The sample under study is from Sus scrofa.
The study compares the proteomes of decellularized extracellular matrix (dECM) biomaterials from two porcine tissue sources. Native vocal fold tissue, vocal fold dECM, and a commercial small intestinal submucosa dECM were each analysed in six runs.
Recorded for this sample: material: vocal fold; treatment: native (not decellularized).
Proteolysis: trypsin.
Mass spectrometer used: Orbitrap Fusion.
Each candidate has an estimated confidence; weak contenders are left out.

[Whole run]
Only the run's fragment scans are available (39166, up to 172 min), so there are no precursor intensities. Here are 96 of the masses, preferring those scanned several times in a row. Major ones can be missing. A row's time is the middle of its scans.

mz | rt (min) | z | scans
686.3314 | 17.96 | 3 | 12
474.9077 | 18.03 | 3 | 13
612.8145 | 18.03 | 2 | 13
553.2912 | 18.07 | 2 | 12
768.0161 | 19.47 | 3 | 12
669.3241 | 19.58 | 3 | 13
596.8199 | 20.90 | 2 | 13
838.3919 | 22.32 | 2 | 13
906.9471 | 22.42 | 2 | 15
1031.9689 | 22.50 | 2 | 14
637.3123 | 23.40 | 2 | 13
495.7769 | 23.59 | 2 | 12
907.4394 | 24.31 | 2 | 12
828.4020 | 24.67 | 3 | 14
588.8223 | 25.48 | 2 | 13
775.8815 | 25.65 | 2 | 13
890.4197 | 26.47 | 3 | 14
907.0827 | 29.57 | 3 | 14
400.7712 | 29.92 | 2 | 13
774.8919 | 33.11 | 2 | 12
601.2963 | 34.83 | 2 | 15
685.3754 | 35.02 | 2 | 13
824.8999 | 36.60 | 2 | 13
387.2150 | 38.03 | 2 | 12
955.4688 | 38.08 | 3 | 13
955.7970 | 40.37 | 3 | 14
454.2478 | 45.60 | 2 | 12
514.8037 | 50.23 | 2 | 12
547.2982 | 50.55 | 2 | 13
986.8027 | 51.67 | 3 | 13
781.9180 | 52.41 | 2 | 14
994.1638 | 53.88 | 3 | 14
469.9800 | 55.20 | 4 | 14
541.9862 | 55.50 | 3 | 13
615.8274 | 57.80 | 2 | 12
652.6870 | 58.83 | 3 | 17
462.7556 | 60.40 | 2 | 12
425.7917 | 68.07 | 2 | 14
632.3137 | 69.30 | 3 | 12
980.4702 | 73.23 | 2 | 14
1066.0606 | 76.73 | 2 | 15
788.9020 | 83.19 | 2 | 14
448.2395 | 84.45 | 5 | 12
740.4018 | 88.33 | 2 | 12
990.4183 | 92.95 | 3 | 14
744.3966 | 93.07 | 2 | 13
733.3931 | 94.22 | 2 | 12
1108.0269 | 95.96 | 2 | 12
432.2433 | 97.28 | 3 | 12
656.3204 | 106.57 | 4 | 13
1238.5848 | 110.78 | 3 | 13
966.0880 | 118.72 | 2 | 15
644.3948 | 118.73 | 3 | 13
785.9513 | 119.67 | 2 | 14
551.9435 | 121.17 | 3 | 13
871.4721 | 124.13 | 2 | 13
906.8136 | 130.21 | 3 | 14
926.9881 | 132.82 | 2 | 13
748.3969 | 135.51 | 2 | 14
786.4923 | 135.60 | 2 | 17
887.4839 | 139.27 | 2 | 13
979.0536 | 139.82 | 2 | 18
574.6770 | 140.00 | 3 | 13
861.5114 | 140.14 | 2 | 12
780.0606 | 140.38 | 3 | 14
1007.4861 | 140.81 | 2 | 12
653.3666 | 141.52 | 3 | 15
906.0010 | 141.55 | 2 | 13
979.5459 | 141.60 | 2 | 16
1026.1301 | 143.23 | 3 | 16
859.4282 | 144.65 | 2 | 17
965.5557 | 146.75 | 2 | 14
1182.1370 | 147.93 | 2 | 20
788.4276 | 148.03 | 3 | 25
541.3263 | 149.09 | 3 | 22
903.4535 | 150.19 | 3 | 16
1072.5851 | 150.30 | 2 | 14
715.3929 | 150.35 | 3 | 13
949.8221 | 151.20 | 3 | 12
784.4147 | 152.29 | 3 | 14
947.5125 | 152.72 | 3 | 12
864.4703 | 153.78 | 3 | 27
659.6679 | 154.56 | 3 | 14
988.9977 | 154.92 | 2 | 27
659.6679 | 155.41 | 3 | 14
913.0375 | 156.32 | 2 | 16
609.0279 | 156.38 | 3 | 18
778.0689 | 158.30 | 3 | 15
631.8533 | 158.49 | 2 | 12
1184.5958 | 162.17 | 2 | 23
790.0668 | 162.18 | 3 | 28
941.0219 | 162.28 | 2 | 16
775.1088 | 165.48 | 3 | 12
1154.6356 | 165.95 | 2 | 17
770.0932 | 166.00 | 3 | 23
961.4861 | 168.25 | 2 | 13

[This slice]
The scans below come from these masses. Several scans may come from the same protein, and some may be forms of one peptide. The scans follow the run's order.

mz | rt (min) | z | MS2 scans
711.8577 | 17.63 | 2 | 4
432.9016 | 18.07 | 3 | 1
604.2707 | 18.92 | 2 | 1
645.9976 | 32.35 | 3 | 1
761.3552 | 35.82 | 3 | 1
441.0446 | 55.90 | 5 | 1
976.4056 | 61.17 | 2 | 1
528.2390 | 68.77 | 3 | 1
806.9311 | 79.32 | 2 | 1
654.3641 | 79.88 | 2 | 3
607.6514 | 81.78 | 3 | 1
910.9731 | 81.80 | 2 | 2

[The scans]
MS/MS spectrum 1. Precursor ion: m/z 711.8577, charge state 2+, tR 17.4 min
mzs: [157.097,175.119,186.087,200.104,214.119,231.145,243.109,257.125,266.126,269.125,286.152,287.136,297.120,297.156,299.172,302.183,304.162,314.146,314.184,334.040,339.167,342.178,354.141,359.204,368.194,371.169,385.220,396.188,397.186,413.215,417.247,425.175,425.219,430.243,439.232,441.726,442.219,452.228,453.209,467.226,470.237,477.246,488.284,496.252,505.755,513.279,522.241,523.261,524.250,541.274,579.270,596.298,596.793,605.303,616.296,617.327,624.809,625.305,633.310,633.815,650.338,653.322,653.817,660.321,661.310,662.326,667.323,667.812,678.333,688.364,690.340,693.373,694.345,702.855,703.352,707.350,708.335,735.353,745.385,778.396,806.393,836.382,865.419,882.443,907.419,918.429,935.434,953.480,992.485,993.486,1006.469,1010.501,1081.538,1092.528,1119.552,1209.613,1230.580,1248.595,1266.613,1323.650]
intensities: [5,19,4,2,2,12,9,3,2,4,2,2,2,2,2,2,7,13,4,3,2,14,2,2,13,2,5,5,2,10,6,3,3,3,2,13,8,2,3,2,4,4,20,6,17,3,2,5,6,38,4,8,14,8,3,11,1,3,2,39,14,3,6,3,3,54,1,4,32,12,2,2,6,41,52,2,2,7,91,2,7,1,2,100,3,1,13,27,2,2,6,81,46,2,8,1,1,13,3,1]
Top hit: VGGQAGAHGAEALER, 0.99
Protein: Hemoglobin subunit alpha (HBA, P01965) (or a close relative)
Fragment ions: b2 at 157.10, y1 at 175.12, internal GQ at 186.09, internal QA at 200.10, b3 at 214.12, internal GGQ at 243.11, internal GQA at 257.13, internal GAH at 266.13, y2-H2O at 286.15, y2-NH3 at 287.14, y2 at 304.16, internal GGQA at 314.15, a4 at 314.18, b4 at 342.18, a5 at 385.22, b5-NH3 at 396.19, b5 at 413.22, y3 at 417.25, y8(2+) at 441.73, b6-H2O at 452.23, b6-NH3 at 453.21, b6 at 470.24, y9(2+) at 477.25, y4 at 488.28, y10(2+) at 505.76, a7 at 513.28, b7-H2O at 523.26, b7-NH3 at 524.25, b7 at 541.27, y12-H2O(2+) at 596.30, y12-NH3(2+) at 596.79, y12(2+) at 605.30, b14-NH3(2+) at 616.30, y5 at 617.33, b14(2+) at 624.81, y13-NH3(2+) at 625.31, y13(2+) at 633.82, a8 at 650.34, y14-H2O(2+) at 653.32, y14-NH3(2+) at 653.82, b8-H2O at 660.32, b8-NH3 at 661.31, y14(2+) at 662.33, b8 at 678.33, y6 at 688.36, precursor-H2O(2+) at 702.86, precursor-NH3(2+) at 703.35, b9 at 735.35, y7 at 745.39, a10 at 778.40, b10 at 806.39, y8-NH3 at 865.42, y8 at 882.44, b11 at 935.43, y9 at 953.48, y10-H2O at 992.49, y10-NH3 at 993.49, b12 at 1006.47, y10 at 1010.50, y11 at 1081.54, b13 at 1119.55, b14-H2O at 1230.58, b14 at 1248.60, y13 at 1266.61, y14 at 1323.65

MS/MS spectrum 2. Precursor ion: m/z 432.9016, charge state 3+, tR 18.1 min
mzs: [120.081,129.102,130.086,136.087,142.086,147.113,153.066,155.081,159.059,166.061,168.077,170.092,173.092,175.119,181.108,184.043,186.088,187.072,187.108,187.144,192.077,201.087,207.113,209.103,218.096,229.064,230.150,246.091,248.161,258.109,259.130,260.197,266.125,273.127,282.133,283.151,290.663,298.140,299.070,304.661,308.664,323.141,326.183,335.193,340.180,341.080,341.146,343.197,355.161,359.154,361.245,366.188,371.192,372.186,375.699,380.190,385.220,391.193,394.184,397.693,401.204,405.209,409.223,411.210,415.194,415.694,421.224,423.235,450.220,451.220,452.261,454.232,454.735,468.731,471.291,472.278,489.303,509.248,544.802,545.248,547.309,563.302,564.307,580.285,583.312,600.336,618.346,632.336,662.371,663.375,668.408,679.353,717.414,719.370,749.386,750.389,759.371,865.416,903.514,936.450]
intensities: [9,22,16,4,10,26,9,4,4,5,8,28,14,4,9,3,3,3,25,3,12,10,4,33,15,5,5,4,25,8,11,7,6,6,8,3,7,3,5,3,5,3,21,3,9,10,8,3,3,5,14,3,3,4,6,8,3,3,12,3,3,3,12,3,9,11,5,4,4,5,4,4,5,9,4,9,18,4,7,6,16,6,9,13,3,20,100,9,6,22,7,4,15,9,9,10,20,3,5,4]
Top hit: AHGQK[+58.0055]VADALTK, 0.75
Protein: Hemoglobin subunit alpha (HBA, P01965) (or a close relative), if the peptide is right
Fragment ions: y1-H2O at 129.10, y1-NH3 at 130.09, y1 at 147.11, a2 at 181.11, internal GQ at 186.09, internal AD at 187.07, b2 at 209.10, y2-H2O at 230.15, y2 at 248.16, internal ADA at 258.11, b3 at 266.13, b5-NH3(2+) at 282.13, b6(2+) at 340.18, y3 at 361.25, a4 at 366.19, internal ADAL at 371.19, internal GQK[+58.0055] at 372.19, b7(2+) at 375.70, b4 at 394.18, internal DALT at 401.20, y11(3+) at 409.22, y8(2+) at 452.26, b9(2+) at 468.73, internal HGQK[+58.0055] at 509.25, y10(2+) at 544.80, y5 at 547.31, b5 at 580.29, y6-H2O at 600.34, y6 at 618.35, b6 at 679.35, y7 at 717.41, b7 at 750.39, b8 at 865.42, y8 at 903.51, b9 at 936.45

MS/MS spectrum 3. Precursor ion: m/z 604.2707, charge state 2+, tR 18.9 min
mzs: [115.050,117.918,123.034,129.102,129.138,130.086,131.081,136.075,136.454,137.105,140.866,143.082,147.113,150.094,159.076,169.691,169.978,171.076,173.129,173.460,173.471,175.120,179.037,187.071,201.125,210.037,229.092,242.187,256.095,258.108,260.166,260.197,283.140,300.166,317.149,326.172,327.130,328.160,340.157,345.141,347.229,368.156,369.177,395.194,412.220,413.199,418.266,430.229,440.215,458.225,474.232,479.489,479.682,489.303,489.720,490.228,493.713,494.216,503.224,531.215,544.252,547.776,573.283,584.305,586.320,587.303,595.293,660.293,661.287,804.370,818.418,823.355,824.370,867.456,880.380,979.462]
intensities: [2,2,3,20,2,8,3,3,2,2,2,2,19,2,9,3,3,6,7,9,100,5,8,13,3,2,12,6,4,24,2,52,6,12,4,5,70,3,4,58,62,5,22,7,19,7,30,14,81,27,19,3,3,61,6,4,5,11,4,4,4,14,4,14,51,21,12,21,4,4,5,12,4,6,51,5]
Top hit: GGNVGYGEPSDR, 0.90
Protein: Hydroxysteroid dehydrogenase-like protein 2 (A0A8D0ZBJ9)
Fragment ions: b2 at 115.05, imm. Y at 136.08, y1 at 175.12, b3 at 229.09, a4 at 300.17, b4 at 328.16, b5-NH3 at 368.16, y4 at 474.23, y9(2+) at 490.23, b6-NH3 at 531.22, y6 at 660.29, y7 at 823.36, y8 at 880.38, y9 at 979.46

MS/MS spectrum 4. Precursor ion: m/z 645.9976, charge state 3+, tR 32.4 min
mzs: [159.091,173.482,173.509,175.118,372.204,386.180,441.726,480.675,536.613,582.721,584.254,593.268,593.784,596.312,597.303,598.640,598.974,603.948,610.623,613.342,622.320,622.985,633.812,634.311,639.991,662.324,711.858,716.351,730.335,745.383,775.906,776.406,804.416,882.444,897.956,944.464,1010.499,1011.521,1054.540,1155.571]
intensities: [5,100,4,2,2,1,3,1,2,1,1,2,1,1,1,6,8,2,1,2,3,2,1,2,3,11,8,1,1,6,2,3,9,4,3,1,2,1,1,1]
Against scan 1, this peptide measures about 513.27 Da heavier. Shared peaks include scan 1's y1, y7, y8, y8(2+), y10, y13(2+) and y14(2+). Shifted by that mass: scan 1's b7 to 1054.54 (b12 here).
Top hit: AAWGKVGGQAGAHGAEALER, 0.90
Protein: Hemoglobin subunit alpha (HBA, P01965) (or a close relative)
Fragment ions: imm. W at 159.09, y1 at 175.12, internal WGK at 372.20, b4 at 386.18, y8(2+) at 441.73, y17(3+) at 536.61, b13(2+) at 596.31, y18(3+) at 598.64, y18(3+) M+1 at 598.97, b6 at 613.34, y19(3+) at 622.32, y13(2+) at 633.81, y13(2+) M+1 at 634.31, precursor-H2O(3+) at 639.99, y14(2+) at 662.32, y15(2+) at 711.86, b16-NH3(2+) at 716.35, y7 at 745.38, y16(2+) at 775.91, y16(2+) M+1 at 776.41, y17(2+) at 804.42, y8 at 882.44, y10 at 1010.50, b12 at 1054.54

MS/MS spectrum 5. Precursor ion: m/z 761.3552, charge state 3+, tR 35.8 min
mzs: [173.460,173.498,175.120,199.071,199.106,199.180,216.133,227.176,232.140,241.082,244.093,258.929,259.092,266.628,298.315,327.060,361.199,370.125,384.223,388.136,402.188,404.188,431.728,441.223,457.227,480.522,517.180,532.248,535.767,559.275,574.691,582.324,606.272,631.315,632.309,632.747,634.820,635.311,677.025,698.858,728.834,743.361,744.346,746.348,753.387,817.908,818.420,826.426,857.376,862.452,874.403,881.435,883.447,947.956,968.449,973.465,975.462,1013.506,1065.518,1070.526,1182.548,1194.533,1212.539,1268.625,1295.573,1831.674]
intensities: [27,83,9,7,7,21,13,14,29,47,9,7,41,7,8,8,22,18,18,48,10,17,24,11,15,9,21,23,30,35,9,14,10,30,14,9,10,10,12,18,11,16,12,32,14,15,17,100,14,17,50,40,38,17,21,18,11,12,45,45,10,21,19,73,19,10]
Top hit: [+42.0106]-SEEENPASKPTPVQDVQGDGR, 0.99
Protein: Platelet-activating factor acetylhydrolase IB subunit alpha1 (PAFAH1B3, F1RGI2)
Fragment ions: y1 at 175.12, internal PT at 199.11, internal SK at 216.13, y2 at 232.14, b2-H2O at 241.08, internal EN at 244.09, b2 at 259.09, y5(2+) at 266.63, b3-H2O at 370.13, internal PASK at 384.22, b3 at 388.14, y4 at 404.19, b4 at 517.18, y5 at 532.25, y10(2+) at 535.77, internal PASKPT at 582.32, y6 at 631.32, y12(2+) at 634.82, y13(2+) at 698.86, y7 at 746.35, y16-NH3(2+) at 817.91, y16(2+) at 826.43, y8-NH3 at 857.38, y8 at 874.40, y17(2+) at 883.45, y18(2+) at 947.96, b18(2+) at 968.45, y9 at 973.47, y10 at 1070.53, b11-H2O at 1194.53, b11 at 1212.54, y12 at 1268.63

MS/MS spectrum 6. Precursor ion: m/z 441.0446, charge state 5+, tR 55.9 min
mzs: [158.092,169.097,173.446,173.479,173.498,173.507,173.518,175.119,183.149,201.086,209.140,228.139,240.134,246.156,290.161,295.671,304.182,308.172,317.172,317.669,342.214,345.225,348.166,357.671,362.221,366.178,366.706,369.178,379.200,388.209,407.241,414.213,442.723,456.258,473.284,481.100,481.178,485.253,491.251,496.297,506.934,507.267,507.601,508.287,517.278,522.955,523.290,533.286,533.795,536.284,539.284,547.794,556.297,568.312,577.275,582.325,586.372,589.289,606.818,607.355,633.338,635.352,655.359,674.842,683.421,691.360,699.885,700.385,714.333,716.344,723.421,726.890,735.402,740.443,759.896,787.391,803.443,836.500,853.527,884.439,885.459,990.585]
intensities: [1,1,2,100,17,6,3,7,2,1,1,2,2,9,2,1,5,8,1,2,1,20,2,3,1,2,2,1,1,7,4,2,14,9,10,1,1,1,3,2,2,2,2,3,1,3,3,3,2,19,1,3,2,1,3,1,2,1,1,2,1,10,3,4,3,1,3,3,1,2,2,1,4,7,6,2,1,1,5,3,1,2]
Top hit: GIHVEVPAAEAHHLGPLQVAR, 0.99
Protein: Electron transfer flavoprotein subunit beta (ETFB, Q6UAQ8)
Fragment ions: y1-NH3 at 158.09, y1 at 175.12, internal PAA at 240.13, y2 at 246.16, b3-H2O at 290.16, b3 at 308.17, y6(2+) at 342.21, y3 at 345.23, internal HVE-H2O at 348.17, internal HVE at 366.18, b7(2+) at 366.71, internal PAAE at 369.18, internal HHL at 388.21, b4 at 407.24, y4-NH3 at 456.26, y4 at 473.28, b15(3+) at 506.93, b15(3+) M+1 at 507.27, b15(3+) M+2 at 507.60, a5 at 508.29, y15(3+) at 522.96, y15(3+) M+1 at 523.29, b5 at 536.28, b16(3+) at 539.28, internal PAAEAH at 577.28, y5 at 586.37, a6 at 607.36, b6 at 635.35, y12-H2O(2+) at 655.36, b13(2+) at 674.84, y6 at 683.42, y13(2+) at 699.89, y13(2+) M+1 at 700.39, y7-NH3 at 723.42, y14-NH3(2+) at 726.89, y14(2+) at 735.40, y7 at 740.44, b15(2+) at 759.90, b8 at 803.44, y8-NH3 at 836.50, y8 at 853.53, y9 at 990.59

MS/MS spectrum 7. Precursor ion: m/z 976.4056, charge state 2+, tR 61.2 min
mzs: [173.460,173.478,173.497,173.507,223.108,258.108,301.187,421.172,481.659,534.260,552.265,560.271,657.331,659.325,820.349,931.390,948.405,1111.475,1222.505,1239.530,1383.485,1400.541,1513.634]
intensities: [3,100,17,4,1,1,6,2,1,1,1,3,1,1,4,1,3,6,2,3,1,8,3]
Top hit: unknown

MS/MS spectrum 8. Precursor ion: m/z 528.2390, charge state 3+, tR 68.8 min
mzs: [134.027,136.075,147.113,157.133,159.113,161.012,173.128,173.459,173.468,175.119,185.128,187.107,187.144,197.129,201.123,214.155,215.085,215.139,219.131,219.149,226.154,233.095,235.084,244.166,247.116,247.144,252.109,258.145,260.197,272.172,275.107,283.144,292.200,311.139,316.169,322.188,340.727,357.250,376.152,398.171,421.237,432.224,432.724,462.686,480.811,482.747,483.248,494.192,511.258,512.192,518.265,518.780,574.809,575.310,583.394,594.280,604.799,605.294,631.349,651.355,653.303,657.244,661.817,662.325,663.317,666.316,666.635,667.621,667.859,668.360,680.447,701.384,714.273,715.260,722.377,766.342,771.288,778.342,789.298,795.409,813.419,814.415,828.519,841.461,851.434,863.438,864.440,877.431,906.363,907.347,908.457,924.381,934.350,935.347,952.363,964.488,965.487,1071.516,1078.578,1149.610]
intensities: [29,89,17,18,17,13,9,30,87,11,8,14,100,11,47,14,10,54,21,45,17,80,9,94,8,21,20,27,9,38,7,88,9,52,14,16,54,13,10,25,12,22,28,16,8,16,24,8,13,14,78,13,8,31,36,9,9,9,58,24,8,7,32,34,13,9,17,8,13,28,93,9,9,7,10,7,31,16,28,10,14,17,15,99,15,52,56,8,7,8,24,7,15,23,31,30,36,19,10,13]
Top hit: C[+58.0055]VNHYGGYLC[+58.0055]LPK, 0.99
Protein: EGF-containing fibulin-like extracellular matrix protein 1 (EFEMP1, A0A4X1WBU1)
Fragment ions: a1 at 134.03, imm. Y at 136.08, y1 at 147.11, y2-H2O at 226.15, a2 at 233.10, y2 at 244.17, y3 at 357.25, b4 at 512.19, y4 at 518.27, y5 at 631.35, y11-NH3(2+) at 653.30, b5-H2O at 657.24, y11(2+) at 661.82, y11(2+) M+1 at 662.33, b6-H2O at 714.27, b7-H2O at 771.29, b7 at 789.30, y7 at 851.43, y8 at 908.46, b8-H2O at 934.35, b8 at 952.36, y9 at 1071.52

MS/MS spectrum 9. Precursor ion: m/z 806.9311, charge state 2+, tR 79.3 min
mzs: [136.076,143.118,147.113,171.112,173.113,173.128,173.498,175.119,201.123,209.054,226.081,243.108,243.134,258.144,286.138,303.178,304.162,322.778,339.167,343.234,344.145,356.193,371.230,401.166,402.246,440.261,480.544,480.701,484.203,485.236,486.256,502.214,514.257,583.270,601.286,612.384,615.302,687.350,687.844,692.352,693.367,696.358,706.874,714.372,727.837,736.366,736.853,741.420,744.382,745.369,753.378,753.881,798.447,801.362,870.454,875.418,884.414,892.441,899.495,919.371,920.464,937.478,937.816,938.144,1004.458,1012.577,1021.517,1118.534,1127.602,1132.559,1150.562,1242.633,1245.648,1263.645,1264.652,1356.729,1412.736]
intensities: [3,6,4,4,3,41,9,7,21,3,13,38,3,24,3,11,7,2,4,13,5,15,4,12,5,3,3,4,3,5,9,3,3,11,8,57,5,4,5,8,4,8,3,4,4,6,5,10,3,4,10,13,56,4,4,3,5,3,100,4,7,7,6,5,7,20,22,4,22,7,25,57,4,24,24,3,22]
Top hit: TVGIDDITGEPLVQR, 0.99
Protein: GTP:AMP phosphotransferase AK3, mitochondrial (AK3, A0A8D1W4U1)
Fragment ions: internal GI-CO at 143.12, internal GI at 171.11, a2 at 173.13, y1 at 175.12, b2 at 201.12, b3 at 258.14, internal GID at 286.14, y2 at 303.18, a4 at 343.23, internal IDD at 344.15, b4 at 371.23, internal GIDD at 401.17, y3 at 402.25, b5 at 486.26, b6-H2O at 583.27, b6 at 601.29, y5 at 612.38, b7-H2O at 696.36, y13(2+) at 706.87, b7 at 714.37, y6 at 741.42, y7 at 798.45, y8 at 899.50, y9 at 1012.58, y10 at 1127.60, y11 at 1242.63, y13 at 1412.74

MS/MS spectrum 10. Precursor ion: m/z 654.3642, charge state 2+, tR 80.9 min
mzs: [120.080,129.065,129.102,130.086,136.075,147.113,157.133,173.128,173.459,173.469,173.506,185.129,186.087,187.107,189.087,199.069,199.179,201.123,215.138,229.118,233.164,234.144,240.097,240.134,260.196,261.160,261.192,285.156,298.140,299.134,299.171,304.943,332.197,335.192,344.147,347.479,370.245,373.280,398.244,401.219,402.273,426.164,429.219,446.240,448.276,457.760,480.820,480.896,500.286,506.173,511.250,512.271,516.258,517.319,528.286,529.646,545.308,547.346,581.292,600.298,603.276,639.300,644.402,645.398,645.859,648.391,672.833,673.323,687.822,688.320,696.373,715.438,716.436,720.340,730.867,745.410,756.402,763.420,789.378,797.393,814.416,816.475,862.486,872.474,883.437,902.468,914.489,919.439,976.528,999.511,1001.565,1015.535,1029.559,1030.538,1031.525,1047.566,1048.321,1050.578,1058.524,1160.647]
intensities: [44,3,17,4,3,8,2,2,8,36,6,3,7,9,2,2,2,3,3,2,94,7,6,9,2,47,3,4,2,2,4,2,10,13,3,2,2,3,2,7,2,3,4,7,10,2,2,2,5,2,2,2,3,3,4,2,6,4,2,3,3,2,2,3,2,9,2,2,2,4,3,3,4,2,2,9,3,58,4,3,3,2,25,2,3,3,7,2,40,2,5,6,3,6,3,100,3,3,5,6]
Top hit: FLANVS[+27.9949]TVLTSK, 0.90
Protein: Hemoglobin subunit alpha (HBA, P01965) (or a close relative)
Fragment ions: imm. F at 120.08, y1-H2O at 129.10, y1-NH3 at 130.09, y1 at 147.11, internal LA-CO at 157.13, internal TV-CO at 173.13, internal LA at 185.13, internal AN at 186.09, internal TS at 189.09, internal TV at 201.12, internal LT at 215.14, a2 at 233.16, y2 at 234.14, b2 at 261.16, internal ANV at 285.16, internal LAN at 299.17, b3 at 332.20, y3 at 335.19, b4 at 446.24, y4 at 448.28, b5-NH3 at 528.29, b5 at 545.31, y5 at 547.35, y6 at 648.39, y7-H2O at 745.41, y7 at 763.42, y8 at 862.49, y9 at 976.53, y10-H2O at 1029.56, y10-NH3 at 1030.54, y10 at 1047.57, y11 at 1160.65

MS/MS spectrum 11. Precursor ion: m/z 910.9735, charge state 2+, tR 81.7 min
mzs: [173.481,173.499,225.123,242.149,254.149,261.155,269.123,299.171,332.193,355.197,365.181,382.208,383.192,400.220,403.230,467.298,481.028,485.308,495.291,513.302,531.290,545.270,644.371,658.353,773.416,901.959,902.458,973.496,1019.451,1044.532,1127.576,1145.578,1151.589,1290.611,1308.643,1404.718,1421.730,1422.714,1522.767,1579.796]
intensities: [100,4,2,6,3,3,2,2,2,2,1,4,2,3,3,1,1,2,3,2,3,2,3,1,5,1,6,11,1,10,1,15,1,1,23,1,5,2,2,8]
Top hit: LQGTIYTAAEEIQAAGGK, 0.99
Protein: Hydroxysteroid dehydrogenase-like protein 2 (A0A8D0ZBJ9)
Fragment ions: b2-NH3 at 225.12, b2 at 242.15, y3 at 261.16, b3 at 299.17, y4 at 332.19, b4-H2O at 382.21, b4-NH3 at 383.19, b4 at 400.22, y5 at 403.23, a5 at 485.31, b5-H2O at 495.29, b5 at 513.30, y6 at 531.29, y7 at 644.37, b6-H2O at 658.35, y8 at 773.42, y9 at 902.46, y10 at 973.50, y11 at 1044.53, y12-H2O at 1127.58, y12 at 1145.58, y13 at 1308.64, y14 at 1421.73, y15 at 1522.77, y16 at 1579.80

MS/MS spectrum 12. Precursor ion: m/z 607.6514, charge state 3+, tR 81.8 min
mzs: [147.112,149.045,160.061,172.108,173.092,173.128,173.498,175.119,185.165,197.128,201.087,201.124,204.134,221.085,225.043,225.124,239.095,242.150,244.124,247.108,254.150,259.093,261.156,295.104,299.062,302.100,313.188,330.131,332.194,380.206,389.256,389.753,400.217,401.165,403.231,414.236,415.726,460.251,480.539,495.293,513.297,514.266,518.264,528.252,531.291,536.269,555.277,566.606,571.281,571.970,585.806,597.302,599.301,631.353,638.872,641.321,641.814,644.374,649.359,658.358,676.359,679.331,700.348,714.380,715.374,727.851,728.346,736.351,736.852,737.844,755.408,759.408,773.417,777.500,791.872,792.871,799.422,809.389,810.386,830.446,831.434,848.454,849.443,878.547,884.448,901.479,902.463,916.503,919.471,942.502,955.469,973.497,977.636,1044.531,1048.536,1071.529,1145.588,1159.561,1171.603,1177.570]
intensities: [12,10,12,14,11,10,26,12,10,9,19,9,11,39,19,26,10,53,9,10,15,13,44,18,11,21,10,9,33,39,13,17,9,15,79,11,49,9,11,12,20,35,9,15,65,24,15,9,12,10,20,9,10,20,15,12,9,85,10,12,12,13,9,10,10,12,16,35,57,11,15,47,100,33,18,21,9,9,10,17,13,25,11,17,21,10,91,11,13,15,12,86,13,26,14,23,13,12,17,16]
Same neutral mass as scan 11, in a different charge state and at about the same time. Shared peaks include that scan's y5, y6, y7, y8, y9, y10, y11 and y12.
Top hit: LQGTIYTAAEEIQAAGGK, 0.99
Protein: Hydroxysteroid dehydrogenase-like protein 2 (A0A8D0ZBJ9)
Fragment ions: y1 at 147.11, internal TA at 173.09, internal AE at 201.09, y2 at 204.13, b2-NH3 at 225.12, b2 at 242.15, internal EE at 259.09, y3 at 261.16, internal IQA at 313.19, internal AEE at 330.13, y4 at 332.19, b4 at 400.22, internal AAEE at 401.17, y5 at 403.23, b5-H2O at 495.29, b5 at 513.30, y6-NH3 at 514.27, y6 at 531.29, y7 at 644.37, b6-H2O at 658.36, b6 at 676.36, y8-H2O at 755.41, b7-H2O at 759.41, y8 at 773.42, b8-H2O at 830.45, b8-NH3 at 831.43, b8 at 848.45, y9-H2O at 884.45, b9-H2O at 901.48, y9 at 902.46, b9 at 919.47, y10-H2O at 955.47, y10 at 973.50, y11 at 1044.53, b10 at 1048.54, y12 at 1145.59, b11-H2O at 1159.56, b11 at 1177.57

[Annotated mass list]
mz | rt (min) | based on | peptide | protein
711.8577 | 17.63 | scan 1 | VGGQAGAHGAEALER | HBA (or a close relative)
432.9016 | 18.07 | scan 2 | AHGQK[+58.0055]VADALTK (uncertain) | HBA (or a close relative), if the peptide is right
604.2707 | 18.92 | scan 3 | GGNVGYGEPSDR | Hydroxysteroid dehydrogenase-like protein 2 (A0A8D0ZBJ9)
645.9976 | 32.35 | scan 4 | AAWGKVGGQAGAHGAEALER | HBA (or a close relative)
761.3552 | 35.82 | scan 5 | [+42.0106]-SEEENPASKPTPVQDVQGDGR | PAFAH1B3
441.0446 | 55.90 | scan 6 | GIHVEVPAAEAHHLGPLQVAR | ETFB
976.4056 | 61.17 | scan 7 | unlabelled | -
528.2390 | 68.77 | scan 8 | C[+58.0055]VNHYGGYLC[+58.0055]LPK | EFEMP1
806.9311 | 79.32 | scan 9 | TVGIDDITGEPLVQR | AK3
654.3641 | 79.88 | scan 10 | FLANVS[+27.9949]TVLTSK | HBA (or a close relative)
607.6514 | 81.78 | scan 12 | LQGTIYTAAEEIQAAGGK | Hydroxysteroid dehydrogenase-like protein 2 (A0A8D0ZBJ9)
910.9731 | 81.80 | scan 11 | LQGTIYTAAEEIQAAGGK | Hydroxysteroid dehydrogenase-like protein 2 (A0A8D0ZBJ9)

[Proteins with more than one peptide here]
- Scans 1, 4 and 10: 3 peptides of Hemoglobin subunit alpha (HBA, P01965). These scans cover residues 12-31 and 128-139 of its 141 residues. Scan 2 may belong here too.
- Scans 3, 11 and 12: 2 peptides of Hydroxysteroid dehydrogenase-like protein 2 (A0A8D0ZBJ9). These scans cover residues 77-94 and 380-391 of its 445 residues.